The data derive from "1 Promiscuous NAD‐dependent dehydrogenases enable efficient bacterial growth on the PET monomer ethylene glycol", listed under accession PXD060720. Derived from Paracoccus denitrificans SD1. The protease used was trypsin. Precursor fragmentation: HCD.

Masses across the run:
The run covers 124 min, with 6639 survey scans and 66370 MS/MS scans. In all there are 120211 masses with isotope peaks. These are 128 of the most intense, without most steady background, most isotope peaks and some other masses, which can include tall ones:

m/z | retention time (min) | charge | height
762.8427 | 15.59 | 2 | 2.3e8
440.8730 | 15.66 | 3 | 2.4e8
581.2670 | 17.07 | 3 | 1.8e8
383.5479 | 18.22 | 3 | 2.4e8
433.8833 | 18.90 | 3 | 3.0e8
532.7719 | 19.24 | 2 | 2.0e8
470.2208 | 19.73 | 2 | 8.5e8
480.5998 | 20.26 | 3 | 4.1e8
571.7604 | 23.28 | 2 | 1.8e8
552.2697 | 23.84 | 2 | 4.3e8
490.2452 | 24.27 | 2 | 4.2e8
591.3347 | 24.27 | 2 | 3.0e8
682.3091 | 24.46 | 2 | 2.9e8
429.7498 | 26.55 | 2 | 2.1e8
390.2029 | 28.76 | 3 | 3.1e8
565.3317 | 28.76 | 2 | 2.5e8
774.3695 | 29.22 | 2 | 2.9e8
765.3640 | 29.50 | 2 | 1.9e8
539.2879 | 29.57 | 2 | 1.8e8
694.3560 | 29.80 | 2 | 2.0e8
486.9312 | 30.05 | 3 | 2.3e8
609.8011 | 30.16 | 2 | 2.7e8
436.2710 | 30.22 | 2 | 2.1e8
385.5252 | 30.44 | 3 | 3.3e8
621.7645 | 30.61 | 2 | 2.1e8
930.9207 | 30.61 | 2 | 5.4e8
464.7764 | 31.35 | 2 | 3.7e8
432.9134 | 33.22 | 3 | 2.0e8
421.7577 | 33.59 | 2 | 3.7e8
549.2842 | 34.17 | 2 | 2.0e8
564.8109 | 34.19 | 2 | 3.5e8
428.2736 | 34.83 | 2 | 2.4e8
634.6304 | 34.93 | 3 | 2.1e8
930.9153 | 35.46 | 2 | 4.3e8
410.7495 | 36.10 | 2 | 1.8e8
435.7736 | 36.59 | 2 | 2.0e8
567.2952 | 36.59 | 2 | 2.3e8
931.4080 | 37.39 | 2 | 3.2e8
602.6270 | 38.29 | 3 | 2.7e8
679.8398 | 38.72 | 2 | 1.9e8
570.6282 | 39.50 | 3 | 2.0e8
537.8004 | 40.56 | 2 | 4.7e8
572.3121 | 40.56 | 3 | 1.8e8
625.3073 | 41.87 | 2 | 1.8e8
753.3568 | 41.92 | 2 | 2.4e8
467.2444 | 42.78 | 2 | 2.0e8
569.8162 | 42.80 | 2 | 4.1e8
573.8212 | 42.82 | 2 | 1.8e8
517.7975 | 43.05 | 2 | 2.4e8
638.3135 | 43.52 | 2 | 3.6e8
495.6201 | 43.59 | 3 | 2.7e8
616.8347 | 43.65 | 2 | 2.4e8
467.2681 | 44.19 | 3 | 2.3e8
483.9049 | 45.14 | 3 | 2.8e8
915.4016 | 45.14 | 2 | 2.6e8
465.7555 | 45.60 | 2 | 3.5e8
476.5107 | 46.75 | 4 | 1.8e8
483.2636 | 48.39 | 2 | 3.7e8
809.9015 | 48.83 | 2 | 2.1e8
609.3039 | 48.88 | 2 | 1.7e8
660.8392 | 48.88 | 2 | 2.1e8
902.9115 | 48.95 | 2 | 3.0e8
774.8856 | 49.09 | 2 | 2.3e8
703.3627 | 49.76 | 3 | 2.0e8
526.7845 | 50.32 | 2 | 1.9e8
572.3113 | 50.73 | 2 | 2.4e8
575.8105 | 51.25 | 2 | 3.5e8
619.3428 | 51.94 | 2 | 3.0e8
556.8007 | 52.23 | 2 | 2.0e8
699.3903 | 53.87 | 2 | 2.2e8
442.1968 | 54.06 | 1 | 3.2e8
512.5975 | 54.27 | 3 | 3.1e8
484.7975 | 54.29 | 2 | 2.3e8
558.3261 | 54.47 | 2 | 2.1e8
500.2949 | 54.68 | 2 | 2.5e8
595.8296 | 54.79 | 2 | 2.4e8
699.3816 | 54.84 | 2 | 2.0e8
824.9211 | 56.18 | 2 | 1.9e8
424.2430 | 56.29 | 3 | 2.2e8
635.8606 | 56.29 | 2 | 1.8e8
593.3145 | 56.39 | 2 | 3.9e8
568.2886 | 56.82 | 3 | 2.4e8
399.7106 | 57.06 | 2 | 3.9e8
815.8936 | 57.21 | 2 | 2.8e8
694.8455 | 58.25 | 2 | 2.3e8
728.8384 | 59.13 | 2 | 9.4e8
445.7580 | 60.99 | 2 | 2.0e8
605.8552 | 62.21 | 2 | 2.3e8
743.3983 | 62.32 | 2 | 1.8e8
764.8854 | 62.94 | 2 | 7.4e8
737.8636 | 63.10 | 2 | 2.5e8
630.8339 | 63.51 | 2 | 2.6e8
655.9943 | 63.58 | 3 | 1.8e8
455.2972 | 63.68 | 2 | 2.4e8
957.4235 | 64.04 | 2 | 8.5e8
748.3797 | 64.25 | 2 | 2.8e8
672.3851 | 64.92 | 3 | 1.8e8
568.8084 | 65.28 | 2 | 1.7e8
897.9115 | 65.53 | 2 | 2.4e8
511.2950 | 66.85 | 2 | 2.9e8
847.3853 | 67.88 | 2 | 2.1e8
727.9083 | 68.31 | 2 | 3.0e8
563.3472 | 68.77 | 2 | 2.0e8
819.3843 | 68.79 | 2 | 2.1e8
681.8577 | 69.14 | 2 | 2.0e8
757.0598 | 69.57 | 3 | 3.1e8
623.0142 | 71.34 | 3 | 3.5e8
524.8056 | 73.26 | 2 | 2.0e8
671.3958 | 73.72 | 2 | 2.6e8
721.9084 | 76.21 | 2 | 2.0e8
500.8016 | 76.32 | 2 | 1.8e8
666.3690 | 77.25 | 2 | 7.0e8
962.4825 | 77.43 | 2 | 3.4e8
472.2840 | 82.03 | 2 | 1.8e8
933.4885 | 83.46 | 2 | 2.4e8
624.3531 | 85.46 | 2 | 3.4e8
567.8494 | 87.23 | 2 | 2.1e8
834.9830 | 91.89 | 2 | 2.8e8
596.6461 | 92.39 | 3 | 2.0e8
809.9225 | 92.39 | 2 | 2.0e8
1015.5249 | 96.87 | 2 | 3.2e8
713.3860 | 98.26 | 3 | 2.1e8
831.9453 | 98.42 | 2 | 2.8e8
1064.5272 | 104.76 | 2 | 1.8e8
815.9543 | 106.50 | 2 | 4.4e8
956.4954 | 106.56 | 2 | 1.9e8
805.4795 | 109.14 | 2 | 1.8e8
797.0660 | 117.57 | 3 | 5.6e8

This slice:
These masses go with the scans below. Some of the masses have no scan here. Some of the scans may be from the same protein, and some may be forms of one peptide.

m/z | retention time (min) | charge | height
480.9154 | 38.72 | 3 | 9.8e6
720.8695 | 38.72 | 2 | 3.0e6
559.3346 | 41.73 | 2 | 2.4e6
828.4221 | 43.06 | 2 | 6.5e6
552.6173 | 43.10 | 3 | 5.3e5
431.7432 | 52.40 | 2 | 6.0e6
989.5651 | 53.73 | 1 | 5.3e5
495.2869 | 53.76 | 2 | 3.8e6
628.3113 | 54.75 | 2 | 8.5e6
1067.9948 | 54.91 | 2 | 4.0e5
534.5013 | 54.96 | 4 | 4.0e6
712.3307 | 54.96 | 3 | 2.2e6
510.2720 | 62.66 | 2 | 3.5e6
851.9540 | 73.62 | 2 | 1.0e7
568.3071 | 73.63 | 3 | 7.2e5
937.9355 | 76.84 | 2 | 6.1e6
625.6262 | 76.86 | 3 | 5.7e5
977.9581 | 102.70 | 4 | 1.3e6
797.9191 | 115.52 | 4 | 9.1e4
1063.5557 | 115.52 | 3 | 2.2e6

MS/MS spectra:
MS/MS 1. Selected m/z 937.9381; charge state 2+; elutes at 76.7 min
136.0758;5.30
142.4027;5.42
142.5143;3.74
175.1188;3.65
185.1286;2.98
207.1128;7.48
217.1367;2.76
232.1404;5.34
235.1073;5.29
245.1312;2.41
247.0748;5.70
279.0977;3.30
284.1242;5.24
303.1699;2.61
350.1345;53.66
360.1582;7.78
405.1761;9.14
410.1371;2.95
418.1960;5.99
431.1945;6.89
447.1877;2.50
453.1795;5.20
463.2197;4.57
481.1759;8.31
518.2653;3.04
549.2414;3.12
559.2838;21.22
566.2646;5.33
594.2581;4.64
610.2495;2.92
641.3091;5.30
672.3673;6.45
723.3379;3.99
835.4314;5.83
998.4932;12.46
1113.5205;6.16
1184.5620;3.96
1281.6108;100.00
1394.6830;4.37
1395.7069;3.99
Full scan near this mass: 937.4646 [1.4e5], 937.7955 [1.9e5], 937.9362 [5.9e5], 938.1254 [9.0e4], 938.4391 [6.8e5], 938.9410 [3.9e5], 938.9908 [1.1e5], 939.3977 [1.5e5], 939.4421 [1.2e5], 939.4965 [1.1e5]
Fragment ions: 136.08: immonium Y, 175.12: y1, 207.11: a2, 217.14: internal ML-CO, 232.14: y2, 235.11: b2, 245.13: internal ML, 247.07: internal DM, 279.10: internal YD, 284.12: internal PAD, 350.13: b3, 360.16: internal DML, 410.14: internal YDM, 447.19: internal PADY, 453.18: a4, 481.18: b4, 559.28: y5, 566.26: a5, 594.26: b5, 610.25: internal PADYY, 641.31: y11++, 672.37: y6, 723.34: internal PADYYL, 835.43: y7, 998.49: y8, 1113.52: y9, 1184.56: y10, 1281.61: y11, 1394.68: y12
Peptide: AYDMLPADYYLPTEGR, probability 99%
Source protein: Thioredoxin peroxidase (Pden_2756, A1B5P6)

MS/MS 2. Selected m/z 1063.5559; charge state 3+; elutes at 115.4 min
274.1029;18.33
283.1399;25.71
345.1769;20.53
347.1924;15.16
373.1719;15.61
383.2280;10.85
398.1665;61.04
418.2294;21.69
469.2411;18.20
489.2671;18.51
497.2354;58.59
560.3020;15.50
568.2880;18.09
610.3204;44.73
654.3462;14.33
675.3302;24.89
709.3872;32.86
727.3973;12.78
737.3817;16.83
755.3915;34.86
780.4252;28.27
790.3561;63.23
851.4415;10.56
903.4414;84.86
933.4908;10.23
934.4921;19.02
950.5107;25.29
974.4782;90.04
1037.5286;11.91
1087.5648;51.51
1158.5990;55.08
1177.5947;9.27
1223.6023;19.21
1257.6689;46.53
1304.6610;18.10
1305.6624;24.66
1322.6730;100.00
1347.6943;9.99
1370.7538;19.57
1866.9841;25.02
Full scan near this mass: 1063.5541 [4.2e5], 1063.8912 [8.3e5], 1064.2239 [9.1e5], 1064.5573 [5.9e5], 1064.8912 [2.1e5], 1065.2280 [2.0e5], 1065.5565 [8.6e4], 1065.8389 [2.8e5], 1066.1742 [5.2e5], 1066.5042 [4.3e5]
Fragment ions: 274.10: b3, 283.14: internal PAN, 345.18: a4, 347.19: y3, 373.17: b4, 383.23: internal PLAT, 398.17: internal PGQD, 418.23: y4, 489.27: y5, 497.24: internal PGQDV, 560.30: y6, 568.29: internal PANWV, 610.32: internal PGQDVI, 654.35: b7, 675.33: y7, 727.40: a8, 737.38: b8-H2O, 755.39: b8, 790.36: y8, 903.44: y9, 974.48: y10, 1037.53: b11, 1087.56: y11, 1158.60: y12, 1223.60: b12, 1257.67: y13, 1304.66: b13-H2O, 1305.66: b13-H2O isotope, 1322.67: b13, 1370.75: y14, 1866.98: y19
Peptide: TDGVPLATPANWVPGQDVIVALALDDAAAEAK, probability 99%
Source protein: Thioredoxin peroxidase (Pden_2756, A1B5P6)

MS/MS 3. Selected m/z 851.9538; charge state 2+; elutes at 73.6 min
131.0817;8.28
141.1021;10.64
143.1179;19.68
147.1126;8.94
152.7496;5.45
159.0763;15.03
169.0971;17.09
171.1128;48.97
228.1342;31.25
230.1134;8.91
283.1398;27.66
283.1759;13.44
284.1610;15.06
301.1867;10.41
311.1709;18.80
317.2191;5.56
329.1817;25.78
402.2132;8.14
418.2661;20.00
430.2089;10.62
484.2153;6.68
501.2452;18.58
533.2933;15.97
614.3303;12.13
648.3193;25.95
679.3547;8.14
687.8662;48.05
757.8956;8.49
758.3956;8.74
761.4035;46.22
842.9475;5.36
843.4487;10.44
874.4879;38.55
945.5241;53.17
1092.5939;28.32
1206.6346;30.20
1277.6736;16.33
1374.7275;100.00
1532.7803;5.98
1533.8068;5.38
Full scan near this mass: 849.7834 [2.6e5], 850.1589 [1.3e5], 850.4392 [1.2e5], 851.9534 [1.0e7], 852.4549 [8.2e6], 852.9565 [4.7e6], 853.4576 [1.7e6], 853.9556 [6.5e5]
Fragment ions: 131.08: internal GT-CO, 141.10: internal PA-CO, 143.12: a2, 147.11: y1, 159.08: internal GT, 169.10: internal PA, 171.11: b2, 228.13: b3, 230.11: internal AGT, 283.14: internal PAN, 301.19: a4, 311.17: b4-H2O, 317.22: y3, 329.18: b4, 418.27: y4, 430.21: internal PANF, 501.25: internal PANFA, 533.29: y5, 614.33: internal PANFAI, 648.32: y6, 679.35: y13-NH3++, 687.87: y13++, 757.90: y15-H2O++, 758.40: y15-H2O++ isotope, 761.40: y7, 842.95: p-H2O++, 843.45: p-NH3++, 874.49: y8, 945.52: y9, 1092.59: y10, 1206.63: y11, 1277.67: y12, 1374.73: y13
Peptide: VAGTPANFAIIDDTGLK, probability 99%
Source protein: Thioredoxin peroxidase (Pden_2756, A1B5P6)

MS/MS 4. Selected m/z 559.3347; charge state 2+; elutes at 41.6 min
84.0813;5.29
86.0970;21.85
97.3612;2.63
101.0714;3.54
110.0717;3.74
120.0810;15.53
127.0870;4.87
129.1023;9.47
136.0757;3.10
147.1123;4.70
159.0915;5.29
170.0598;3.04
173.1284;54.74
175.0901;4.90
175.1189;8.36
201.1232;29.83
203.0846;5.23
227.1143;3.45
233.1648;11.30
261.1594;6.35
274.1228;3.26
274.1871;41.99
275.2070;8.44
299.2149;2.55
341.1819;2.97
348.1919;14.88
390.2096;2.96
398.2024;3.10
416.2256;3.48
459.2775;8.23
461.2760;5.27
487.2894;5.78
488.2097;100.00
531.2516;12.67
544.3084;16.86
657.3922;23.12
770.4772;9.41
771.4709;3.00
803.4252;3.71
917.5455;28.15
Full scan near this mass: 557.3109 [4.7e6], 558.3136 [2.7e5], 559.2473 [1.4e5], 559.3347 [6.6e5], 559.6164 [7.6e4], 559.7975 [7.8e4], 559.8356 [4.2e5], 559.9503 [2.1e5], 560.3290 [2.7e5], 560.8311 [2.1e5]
Fragment ions: 84.08: immonium K-NH3, 86.10: immonium L/I, 120.08: immonium F, 129.10: y1-H2O, 147.11: y1, 173.13: a2, 201.12: b2, 233.16: internal FI-CO, 261.16: internal FI, 275.21: y2, 341.18: internal PDK, 348.19: b3, 398.20: internal GPDK, 459.28: y8++, 461.28: b4, 487.29: y4, 544.31: y5, 657.39: y6, 770.48: y7, 917.55: y8
Peptide: TVFIIGPDKK, probability 99%
Source protein: Thioredoxin peroxidase (Pden_2756, A1B5P6)

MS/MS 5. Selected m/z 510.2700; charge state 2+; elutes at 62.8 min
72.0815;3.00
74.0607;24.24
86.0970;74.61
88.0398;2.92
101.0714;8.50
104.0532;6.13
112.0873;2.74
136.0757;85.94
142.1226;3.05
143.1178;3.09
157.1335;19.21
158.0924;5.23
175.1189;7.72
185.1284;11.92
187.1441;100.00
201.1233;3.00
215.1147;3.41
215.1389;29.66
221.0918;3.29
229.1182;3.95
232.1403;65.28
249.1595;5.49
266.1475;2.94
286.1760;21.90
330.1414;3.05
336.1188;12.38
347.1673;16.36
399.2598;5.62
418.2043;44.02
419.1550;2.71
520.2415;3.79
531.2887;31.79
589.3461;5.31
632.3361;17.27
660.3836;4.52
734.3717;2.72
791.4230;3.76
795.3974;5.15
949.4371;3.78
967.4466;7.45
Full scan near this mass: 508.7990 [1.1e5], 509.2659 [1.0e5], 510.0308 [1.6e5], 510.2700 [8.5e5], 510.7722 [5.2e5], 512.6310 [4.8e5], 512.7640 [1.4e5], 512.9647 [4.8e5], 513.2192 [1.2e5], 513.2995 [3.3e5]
Fragment ions: 86.10: immonium L/I, 88.04: immonium D, 104.05: immonium M, 112.09: immonium R-NH3, 158.09: y1-NH3, 175.12: y1, 201.12: a2, 229.12: b2, 589.35: y5, 660.38: y6, 791.42: y7
Peptide: LDMAGPFIR, probability 50%; alternatively TAILSEETR, probability 5%
Source protein: Dihydrolipoyl dehydrogenase (Pden_4760, A1BBC7), if the peptide is right
Further peaks fit a co-eluting peptide: TIALYGDYTLADGR, charge 3, m/z 510.26; its peaks: 215.14: b2, 232.14: y2, 286.18: b3, 347.17: y3, 399.26: b4, 418.20: y4, 531.29: y5, 632.34: y6, 734.37: b7, 795.40: y7, 967.45: y9

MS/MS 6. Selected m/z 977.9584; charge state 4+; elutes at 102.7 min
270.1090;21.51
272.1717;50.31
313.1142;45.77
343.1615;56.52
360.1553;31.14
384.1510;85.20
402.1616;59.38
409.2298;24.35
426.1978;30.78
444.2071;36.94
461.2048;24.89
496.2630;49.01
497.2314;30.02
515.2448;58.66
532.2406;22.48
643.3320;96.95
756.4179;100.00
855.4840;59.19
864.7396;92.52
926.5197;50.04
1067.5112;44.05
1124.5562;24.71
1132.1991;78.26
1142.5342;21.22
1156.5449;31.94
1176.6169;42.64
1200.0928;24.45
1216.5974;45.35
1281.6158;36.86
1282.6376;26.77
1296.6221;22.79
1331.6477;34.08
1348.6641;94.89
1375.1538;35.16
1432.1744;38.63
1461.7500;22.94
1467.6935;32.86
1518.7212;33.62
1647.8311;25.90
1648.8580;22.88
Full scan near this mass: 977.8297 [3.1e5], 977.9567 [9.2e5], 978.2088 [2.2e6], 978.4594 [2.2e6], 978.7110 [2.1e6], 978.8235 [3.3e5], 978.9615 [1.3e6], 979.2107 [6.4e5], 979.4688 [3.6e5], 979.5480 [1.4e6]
Fragment ions: 272.17: y2, 343.16: b3, 360.16: internal PDF, 402.16: internal NDTA, 409.23: y3, 426.20: b4-H2O, 444.21: b4, 461.20: internal PDFT, 496.26: y4, 497.23: b5-H2O, 515.24: b5, 532.24: internal PDFTA, 643.33: y5, 756.42: y6, 855.48: y7, 926.52: y8, 1067.51: y18++, 1132.20: y30+++, 1176.62: y10, 1216.60: y21++, 1331.65: y23++, 1348.66: y12, 1375.15: y24++, 1432.17: y25++, 1461.75: y13, 1467.69: y26++, 1647.83: y14
Peptide: INDTAPDFTANSTEGQISFHDWIGDSYAVLFSHPR, probability 99%
Source protein: Thioredoxin peroxidase (Pden_2756, A1B5P6)

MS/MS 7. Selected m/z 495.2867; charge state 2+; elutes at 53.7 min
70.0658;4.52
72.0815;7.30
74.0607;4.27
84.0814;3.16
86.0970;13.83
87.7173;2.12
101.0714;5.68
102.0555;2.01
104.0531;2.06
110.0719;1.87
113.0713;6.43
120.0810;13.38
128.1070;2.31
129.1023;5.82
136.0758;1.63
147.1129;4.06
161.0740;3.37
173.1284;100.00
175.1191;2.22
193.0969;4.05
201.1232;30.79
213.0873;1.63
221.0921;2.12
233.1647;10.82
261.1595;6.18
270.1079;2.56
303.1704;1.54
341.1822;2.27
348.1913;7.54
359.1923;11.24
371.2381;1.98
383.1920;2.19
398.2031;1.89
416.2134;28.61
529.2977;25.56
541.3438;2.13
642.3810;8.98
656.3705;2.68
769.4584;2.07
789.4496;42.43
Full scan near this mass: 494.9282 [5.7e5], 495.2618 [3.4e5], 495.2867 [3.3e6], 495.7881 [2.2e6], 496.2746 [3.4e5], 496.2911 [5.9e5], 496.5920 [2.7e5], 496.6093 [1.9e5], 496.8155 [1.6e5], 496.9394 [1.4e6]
Against scan 4, the neutral mass is about 128.10 Da lighter. The peaks in common include scan 4's b2, b3 and y1. Shifted by that mass: scan 4's y4 to 359.19 (y3 here), y5 to 416.21 (y4 here), y6 to 529.30 (y5 here), y7 to 642.38 (y6 here), y8 to 789.45 (y7 here).
Fragment ions: 70.07: immonium P, 72.08: immonium V, 74.06: a1, 84.08: immonium K-NH3, 86.10: immonium L/I, 120.08: immonium F, 129.10: y1-H2O, 147.11: y1, 173.13: a2, 201.12: b2, 213.09: internal PD, 233.16: internal FI-CO, 261.16: internal FI, 270.11: internal GPD, 341.18: y3-H2O, 348.19: b3, 359.19: y3, 383.19: internal IGPD, 398.20: y4-H2O, 416.21: y4, 529.30: y5, 642.38: y6, 789.45: y7
Peptide: TVFIIGPDK, probability 99%
Source protein: Thioredoxin peroxidase (Pden_2756, A1B5P6)
Further peaks fit a co-eluting peptide: GYLDGIPVR, charge 2, m/z 495.27; its peaks: 175.12: y1, 221.09: b2, 371.24: y3, 541.34: y5, 656.37: y6, 769.46: y7

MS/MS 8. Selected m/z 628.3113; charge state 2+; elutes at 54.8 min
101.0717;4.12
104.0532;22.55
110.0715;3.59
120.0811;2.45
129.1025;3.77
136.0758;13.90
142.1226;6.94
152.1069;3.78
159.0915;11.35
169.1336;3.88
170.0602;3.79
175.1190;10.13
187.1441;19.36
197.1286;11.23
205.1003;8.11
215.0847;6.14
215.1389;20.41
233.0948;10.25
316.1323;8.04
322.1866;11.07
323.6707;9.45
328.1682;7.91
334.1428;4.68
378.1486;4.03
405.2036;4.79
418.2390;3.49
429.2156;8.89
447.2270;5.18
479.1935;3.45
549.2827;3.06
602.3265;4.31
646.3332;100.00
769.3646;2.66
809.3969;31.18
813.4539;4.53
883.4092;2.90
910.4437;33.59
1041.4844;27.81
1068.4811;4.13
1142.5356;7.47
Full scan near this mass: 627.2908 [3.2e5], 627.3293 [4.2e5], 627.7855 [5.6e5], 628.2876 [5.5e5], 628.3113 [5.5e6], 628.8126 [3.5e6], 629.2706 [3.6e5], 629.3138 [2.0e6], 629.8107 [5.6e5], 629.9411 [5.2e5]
Fragment ions: 104.05: immonium M, 136.08: immonium Y, 175.12: y1, 187.14: a2, 197.13: b2-H2O, 205.10: internal TM-CO, 215.08: internal TM-H2O, 215.14: b2, 233.09: internal TM, 316.13: internal PMS, 323.67: y6++, 328.17: b3-H2O, 334.14: internal TMT, 405.20: y7++, 418.24: y4, 429.22: b4-H2O, 447.23: b4, 479.19: internal YPMS, 549.28: y5, 646.33: y6, 809.40: y7, 910.44: y8, 1041.48: y9, 1142.54: y10
Peptide: LTMTYPMSVGR, probability 99%
Source protein: Thioredoxin peroxidase (Pden_2756, A1B5P6)

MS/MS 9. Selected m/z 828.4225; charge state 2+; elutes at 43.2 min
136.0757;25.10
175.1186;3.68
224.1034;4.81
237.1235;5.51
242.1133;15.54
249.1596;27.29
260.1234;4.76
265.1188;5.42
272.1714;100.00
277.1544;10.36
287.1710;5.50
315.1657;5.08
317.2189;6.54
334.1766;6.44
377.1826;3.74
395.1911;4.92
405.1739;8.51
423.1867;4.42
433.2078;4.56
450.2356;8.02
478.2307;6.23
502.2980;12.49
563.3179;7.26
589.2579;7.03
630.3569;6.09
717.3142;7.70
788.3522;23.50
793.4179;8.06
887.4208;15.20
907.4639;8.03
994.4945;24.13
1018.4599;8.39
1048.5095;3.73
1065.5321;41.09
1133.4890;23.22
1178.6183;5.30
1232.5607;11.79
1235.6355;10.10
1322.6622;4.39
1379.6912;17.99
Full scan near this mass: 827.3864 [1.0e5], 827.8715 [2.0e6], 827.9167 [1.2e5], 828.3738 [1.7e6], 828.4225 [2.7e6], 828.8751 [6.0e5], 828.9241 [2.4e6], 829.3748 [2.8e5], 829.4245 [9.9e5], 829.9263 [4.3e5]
Fragment ions: 136.08: immonium Y, 249.16: a2, 277.15: b2, 315.17: internal GSGI, 317.22: y3, 334.18: b3, 450.24: a5, 478.23: b5, 502.30: y5, 630.36: y6, 793.42: y7, 907.46: y8, 994.49: y9, 1048.51: y10-NH3, 1065.53: y10, 1178.62: y11, 1235.64: y12, 1322.66: y13, 1379.69: y14
Peptide: LYGSGIASNYQGQGLK, probability 99%
Source protein: 2-deoxycytidine 5-triphosphate deaminase (Pden_1865, A1B368)
Further peaks fit a co-eluting peptide: ASTYVDMVAQSDDPR, charge 2, m/z 827.87; its peaks: 175.12: y1, 260.12: b3, 272.17: y2, 423.19: b4, 589.26: y5, 717.31: y6, 788.35: y7, 887.42: y8, 1018.46: y9, 1133.49: y10, 1232.56: y11

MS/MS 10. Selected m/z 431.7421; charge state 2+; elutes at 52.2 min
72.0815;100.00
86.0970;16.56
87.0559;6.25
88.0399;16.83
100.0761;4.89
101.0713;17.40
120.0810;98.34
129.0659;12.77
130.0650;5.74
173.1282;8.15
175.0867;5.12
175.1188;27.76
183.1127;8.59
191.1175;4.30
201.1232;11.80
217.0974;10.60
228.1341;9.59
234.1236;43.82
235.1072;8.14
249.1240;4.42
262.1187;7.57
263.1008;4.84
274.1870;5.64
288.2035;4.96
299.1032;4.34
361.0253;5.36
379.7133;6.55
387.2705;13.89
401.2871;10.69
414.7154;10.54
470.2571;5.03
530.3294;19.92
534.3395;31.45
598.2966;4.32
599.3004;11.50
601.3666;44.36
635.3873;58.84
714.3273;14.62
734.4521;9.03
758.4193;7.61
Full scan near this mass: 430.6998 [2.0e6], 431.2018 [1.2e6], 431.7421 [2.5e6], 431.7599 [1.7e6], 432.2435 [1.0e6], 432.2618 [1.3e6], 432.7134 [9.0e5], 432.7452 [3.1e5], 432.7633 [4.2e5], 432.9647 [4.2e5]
Fragment ions: 86.10: immonium L/I, 87.06: a1, 120.08: immonium F, 175.12: y1, 234.12: a2, 262.12: b2, 288.20: y2, 401.29: y3, 530.33: y4, 601.37: y5
Peptide: NFAEILR, probability 90%; alternatively NFAEIIR, probability 5%
Source protein: Thioredoxin peroxidase (Pden_2756, A1B5P6)
Further peaks fit a co-eluting peptide: GAVTFLVR, charge 2, m/z 431.76; its peaks: 129.07: b2, 228.13: b3, 274.19: y2, 387.27: y3, 534.34: y4, 635.39: y5, 734.45: y6

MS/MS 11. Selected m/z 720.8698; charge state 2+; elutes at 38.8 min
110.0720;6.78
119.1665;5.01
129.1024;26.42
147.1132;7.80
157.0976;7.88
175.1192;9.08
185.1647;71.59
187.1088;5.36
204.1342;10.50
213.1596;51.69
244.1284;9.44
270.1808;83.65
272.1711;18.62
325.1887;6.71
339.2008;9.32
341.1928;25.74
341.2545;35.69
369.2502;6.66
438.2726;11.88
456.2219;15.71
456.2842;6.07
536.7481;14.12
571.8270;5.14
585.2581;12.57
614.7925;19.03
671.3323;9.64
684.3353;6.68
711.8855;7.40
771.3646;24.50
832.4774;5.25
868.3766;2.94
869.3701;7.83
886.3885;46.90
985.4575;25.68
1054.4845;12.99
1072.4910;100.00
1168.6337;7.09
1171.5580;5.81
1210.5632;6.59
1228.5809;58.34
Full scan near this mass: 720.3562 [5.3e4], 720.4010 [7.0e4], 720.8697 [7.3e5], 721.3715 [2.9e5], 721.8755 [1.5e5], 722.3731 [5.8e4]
Fragment ions: 110.07: immonium H, 129.10: y1-H2O, 147.11: y1, 157.10: internal GV, 185.16: a2, 187.11: y2-NH3, 204.13: y2, 213.16: b2, 244.13: internal GVS, 270.18: b3, 341.19: y3, 341.25: a4, 369.25: b4, 438.27: b5-H2O, 456.22: y4, 456.28: b5, 536.75: y10++, 585.26: y5, 614.79: y12++, 671.33: y13++, 684.34: y6, 771.36: y7, 868.38: y8-H2O, 869.37: y8-NH3, 886.39: y8, 985.46: y9, 1054.48: y10-H2O, 1072.49: y10, 1171.56: y11, 1210.56: y12-H2O, 1228.58: y12
Peptide: VLGVSVDSVEDHGK, probability 99%
Source protein: Thioredoxin peroxidase (Pden_2756, A1B5P6)

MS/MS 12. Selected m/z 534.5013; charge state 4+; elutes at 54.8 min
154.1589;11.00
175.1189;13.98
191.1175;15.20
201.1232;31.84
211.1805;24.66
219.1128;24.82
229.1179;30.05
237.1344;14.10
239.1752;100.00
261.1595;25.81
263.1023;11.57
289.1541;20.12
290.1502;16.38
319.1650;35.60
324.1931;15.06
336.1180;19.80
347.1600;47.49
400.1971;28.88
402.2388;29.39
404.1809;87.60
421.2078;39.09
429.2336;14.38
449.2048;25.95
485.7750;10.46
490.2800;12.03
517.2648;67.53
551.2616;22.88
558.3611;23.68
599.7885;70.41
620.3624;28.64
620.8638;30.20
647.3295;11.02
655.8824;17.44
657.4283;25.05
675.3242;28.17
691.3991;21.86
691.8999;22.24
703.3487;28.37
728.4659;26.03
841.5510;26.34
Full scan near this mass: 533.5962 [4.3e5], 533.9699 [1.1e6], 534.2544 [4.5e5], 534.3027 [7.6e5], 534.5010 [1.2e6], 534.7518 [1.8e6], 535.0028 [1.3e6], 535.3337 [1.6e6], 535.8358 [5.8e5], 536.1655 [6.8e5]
Fragment ions: 175.12: y1, 237.13: b2, 400.20: b3, 551.26: y12++, 599.79: y13++, 647.33: a6, 675.32: b6, 703.35: y8
Peptide: VHYAGFFDPGFGHGSAGQGAR, probability 90%
Source protein: 2-deoxycytidine 5-triphosphate deaminase (Pden_1865, A1B368)
Further peaks fit a co-eluting peptide: EVLAVVIAQK, charge 2, m/z 535.33; its peaks: 229.12: b2, 558.36: y5, 657.43: y6, 728.47: y7, 841.55: y8

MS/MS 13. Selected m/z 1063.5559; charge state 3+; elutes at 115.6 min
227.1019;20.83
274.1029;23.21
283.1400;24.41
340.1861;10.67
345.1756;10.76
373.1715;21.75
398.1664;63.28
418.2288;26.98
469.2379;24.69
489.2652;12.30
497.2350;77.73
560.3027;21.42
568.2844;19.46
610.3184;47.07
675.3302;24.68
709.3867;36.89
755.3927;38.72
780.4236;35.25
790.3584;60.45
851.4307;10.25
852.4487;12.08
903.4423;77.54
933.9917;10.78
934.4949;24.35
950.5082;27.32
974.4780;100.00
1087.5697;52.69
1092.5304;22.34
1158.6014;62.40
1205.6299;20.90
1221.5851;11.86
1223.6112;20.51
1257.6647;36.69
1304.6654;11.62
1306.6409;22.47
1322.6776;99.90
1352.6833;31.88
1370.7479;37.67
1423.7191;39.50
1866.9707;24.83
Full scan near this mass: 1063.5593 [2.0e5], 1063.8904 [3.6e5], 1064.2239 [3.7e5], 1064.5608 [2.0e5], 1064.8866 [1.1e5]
Same precursor as scan 2 and at about the same time. Shared peaks include scan 2's y8, y9, y10, y11, y12, y13, y14 and y19.
Fragment ions: 274.10: b3, 283.14: internal PAN, 345.18: a4, 373.17: b4, 398.17: internal PGQD, 418.23: y4, 489.27: y5, 497.24: internal PGQDV, 560.30: y6, 568.28: internal PANWV, 610.32: internal PGQDVI, 675.33: y7, 755.39: b8, 790.36: y8, 852.45: b9, 903.44: y9, 933.99: y19++, 974.48: y10, 1087.57: y11, 1158.60: y12, 1223.61: b12, 1257.66: y13, 1304.67: b13-H2O, 1322.68: b13, 1370.75: y14, 1866.97: y19
Peptide: TDGVPLATPANWVPGQDVIVALALDDAAAEAK, probability 99%
Source protein: Thioredoxin peroxidase (Pden_2756, A1B5P6)

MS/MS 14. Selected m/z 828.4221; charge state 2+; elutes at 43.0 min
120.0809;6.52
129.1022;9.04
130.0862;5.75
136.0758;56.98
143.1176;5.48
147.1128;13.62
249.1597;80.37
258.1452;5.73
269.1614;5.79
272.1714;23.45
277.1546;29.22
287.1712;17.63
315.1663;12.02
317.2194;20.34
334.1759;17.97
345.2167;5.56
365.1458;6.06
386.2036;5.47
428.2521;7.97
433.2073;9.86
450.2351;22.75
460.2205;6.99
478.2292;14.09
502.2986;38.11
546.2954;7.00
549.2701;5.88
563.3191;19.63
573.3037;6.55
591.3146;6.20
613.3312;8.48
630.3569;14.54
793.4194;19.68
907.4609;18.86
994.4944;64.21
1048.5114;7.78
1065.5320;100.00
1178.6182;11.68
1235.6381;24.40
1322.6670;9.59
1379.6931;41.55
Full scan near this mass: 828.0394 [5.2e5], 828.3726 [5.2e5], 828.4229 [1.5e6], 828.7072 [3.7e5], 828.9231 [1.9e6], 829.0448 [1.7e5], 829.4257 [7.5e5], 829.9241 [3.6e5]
Same precursor as scan 9 and at about the same time. The peaks in common include that scan's y7, y8, y9, y10, y11, y12, y13 and y14.
Fragment ions: 129.10: y1-H2O, 130.09: y1-NH3, 136.08: immonium Y, 147.11: y1, 249.16: a2, 258.15: internal SGI, 277.15: b2, 315.17: internal GSGI, 317.22: y3, 334.18: b3, 365.15: internal SNY, 386.20: internal IASN, 428.25: y4-NH3, 450.24: a5, 460.22: b5-H2O, 478.23: b5, 502.30: y5, 563.32: a6, 573.30: b6-H2O, 591.31: b6, 613.33: y6-NH3, 630.36: y6, 793.42: y7, 907.46: y8, 994.49: y9, 1048.51: y10-NH3, 1065.53: y10, 1178.62: y11, 1235.64: y12, 1322.67: y13, 1379.69: y14
Peptide: LYGSGIASNYQGQGLK, probability 99%
Source protein: 2-deoxycytidine 5-triphosphate deaminase (Pden_1865, A1B368)

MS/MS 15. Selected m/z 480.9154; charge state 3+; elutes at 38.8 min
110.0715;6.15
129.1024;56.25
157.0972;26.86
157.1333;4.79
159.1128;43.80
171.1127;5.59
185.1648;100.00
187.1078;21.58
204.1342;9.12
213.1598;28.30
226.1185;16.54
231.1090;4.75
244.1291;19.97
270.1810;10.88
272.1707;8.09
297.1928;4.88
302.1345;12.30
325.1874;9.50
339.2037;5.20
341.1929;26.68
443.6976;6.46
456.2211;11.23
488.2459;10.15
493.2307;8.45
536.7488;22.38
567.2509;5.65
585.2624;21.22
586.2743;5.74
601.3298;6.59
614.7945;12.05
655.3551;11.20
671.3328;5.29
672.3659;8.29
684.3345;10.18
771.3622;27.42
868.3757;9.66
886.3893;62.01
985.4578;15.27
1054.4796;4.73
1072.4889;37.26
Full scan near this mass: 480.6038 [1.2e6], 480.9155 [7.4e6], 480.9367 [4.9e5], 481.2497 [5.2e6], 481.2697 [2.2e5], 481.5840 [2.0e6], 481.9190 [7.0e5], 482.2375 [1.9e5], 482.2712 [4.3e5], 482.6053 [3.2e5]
The same neutral mass as scan 11, in a different charge state and at about the same time. Recurring here: that scan's y6, y7, y8, y9, y10, y10++, y12++ and y13++.
Fragment ions: 110.07: immonium H, 129.10: y1-H2O, 157.10: internal GV, 171.11: internal LG, 185.16: a2, 187.11: y2-NH3, 204.13: y2, 213.16: b2, 226.12: internal GVS-H2O, 244.13: internal GVS, 270.18: b3, 302.13: internal SVD, 341.19: y3, 443.70: y8++, 456.22: y4, 493.23: y9++, 536.75: y10++, 567.25: y5-H2O, 585.26: y5, 614.79: y12++, 671.33: y13++, 684.33: y6, 771.36: y7, 868.38: y8-H2O, 886.39: y8, 985.46: y9, 1054.48: y10-H2O, 1072.49: y10
Peptide: VLGVSVDSVEDHGK, probability 99%
Source protein: Thioredoxin peroxidase (Pden_2756, A1B5P6)

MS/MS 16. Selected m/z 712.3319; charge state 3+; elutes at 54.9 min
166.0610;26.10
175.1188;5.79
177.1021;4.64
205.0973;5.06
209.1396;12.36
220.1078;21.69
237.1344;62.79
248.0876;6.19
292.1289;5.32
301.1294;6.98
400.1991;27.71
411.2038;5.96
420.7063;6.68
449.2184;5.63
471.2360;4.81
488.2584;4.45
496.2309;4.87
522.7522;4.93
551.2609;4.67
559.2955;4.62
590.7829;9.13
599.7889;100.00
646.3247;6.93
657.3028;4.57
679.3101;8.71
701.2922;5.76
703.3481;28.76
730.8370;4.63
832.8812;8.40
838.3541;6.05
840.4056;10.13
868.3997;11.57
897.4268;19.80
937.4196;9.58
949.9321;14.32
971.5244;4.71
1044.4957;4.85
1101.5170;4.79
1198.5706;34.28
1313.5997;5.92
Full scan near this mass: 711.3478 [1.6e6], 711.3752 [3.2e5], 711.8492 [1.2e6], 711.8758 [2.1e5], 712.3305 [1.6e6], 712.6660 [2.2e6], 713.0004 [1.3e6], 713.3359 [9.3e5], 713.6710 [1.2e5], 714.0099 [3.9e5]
Same neutral mass as scan 12, in a different charge state and at about the same time. Shared peaks include that scan's b2, b3, y1, y8, y12++ and y13++.
Fragment ions: 175.12: y1, 177.10: internal GF-CO, 205.10: internal GF, 209.14: a2, 237.13: b2, 292.13: internal YAG, 301.13: internal HY, 400.20: b3, 420.71: y9++, 449.22: y10++, 471.24: b4, 488.26: y5, 496.23: internal PGFGH, 522.75: y11++, 551.26: y12++, 559.30: y6, 590.78: y13-H2O++, 599.79: y13++, 646.32: y7, 657.30: y14++, 679.31: y20+++, 703.35: y8, 730.84: y15++, 832.88: y17++, 840.41: y9, 868.40: y18++, 897.43: y10, 937.42: b8, 949.93: y19++, 1044.50: y11, 1101.52: y12, 1198.57: y13, 1313.60: y14
Peptide: VHYAGFFDPGFGHGSAGQGAR, probability 99%
Source protein: 2-deoxycytidine 5-triphosphate deaminase (Pden_1865, A1B368)

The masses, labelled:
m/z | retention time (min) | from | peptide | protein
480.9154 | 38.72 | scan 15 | VLGVSVDSVEDHGK | Thioredoxin peroxidase (A1B5P6)
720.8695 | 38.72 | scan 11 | VLGVSVDSVEDHGK | Thioredoxin peroxidase (A1B5P6)
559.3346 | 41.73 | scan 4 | TVFIIGPDKK | Thioredoxin peroxidase (A1B5P6)
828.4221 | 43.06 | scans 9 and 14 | LYGSGIASNYQGQGLK | 2-deoxycytidine 5-triphosphate deaminase (A1B368)
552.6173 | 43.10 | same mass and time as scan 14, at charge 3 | LYGSGIASNYQGQGLK | 2-deoxycytidine 5-triphosphate deaminase (A1B368)
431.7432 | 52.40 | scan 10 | NFAEILR | Thioredoxin peroxidase (A1B5P6)
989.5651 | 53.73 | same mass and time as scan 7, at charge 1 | TVFIIGPDK | Thioredoxin peroxidase (A1B5P6)
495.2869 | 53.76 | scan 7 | TVFIIGPDK | Thioredoxin peroxidase (A1B5P6)
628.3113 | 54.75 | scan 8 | LTMTYPMSVGR | Thioredoxin peroxidase (A1B5P6)
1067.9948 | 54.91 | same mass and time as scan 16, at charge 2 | VHYAGFFDPGFGHGSAGQGAR | 2-deoxycytidine 5-triphosphate deaminase (A1B368)
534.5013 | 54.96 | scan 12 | VHYAGFFDPGFGHGSAGQGAR | 2-deoxycytidine 5-triphosphate deaminase (A1B368)
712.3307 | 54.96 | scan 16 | VHYAGFFDPGFGHGSAGQGAR | 2-deoxycytidine 5-triphosphate deaminase (A1B368)
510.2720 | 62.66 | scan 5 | LDMAGPFIR (only a guess) | Dihydrolipoyl dehydrogenase (A1BBC7), if the peptide is right
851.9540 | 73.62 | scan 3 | VAGTPANFAIIDDTGLK | Thioredoxin peroxidase (A1B5P6)
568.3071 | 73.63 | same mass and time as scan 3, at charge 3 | VAGTPANFAIIDDTGLK | Thioredoxin peroxidase (A1B5P6)
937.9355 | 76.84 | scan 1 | AYDMLPADYYLPTEGR | Thioredoxin peroxidase (A1B5P6)
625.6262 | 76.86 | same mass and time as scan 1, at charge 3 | AYDMLPADYYLPTEGR | Thioredoxin peroxidase (A1B5P6)
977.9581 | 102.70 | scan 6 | INDTAPDFTANSTEGQISFHDWIGDSYAVLFSHPR | Thioredoxin peroxidase (A1B5P6)
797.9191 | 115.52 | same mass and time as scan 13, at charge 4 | TDGVPLATPANWVPGQDVIVALALDDAAAEAK | Thioredoxin peroxidase (A1B5P6)
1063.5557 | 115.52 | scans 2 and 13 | TDGVPLATPANWVPGQDVIVALALDDAAAEAK | Thioredoxin peroxidase (A1B5P6)

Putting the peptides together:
- Scans 1, 2, 3, 4, 6, 7, 8, 10, 11, 13 and 15: 9 peptides of Thioredoxin peroxidase (Pden_2756, A1B5P6). These scans cover residues 5-39, 66-79, 87-103, 107-122, 132-141, 144-161 and 169-200 of its 218 residues.
- Scans 9, 12, 14 and 16: 2 peptides of 2-deoxycytidine 5-triphosphate deaminase (Pden_1865, A1B368). These scans cover residues 285-305 and 340-355 of its 361 residues.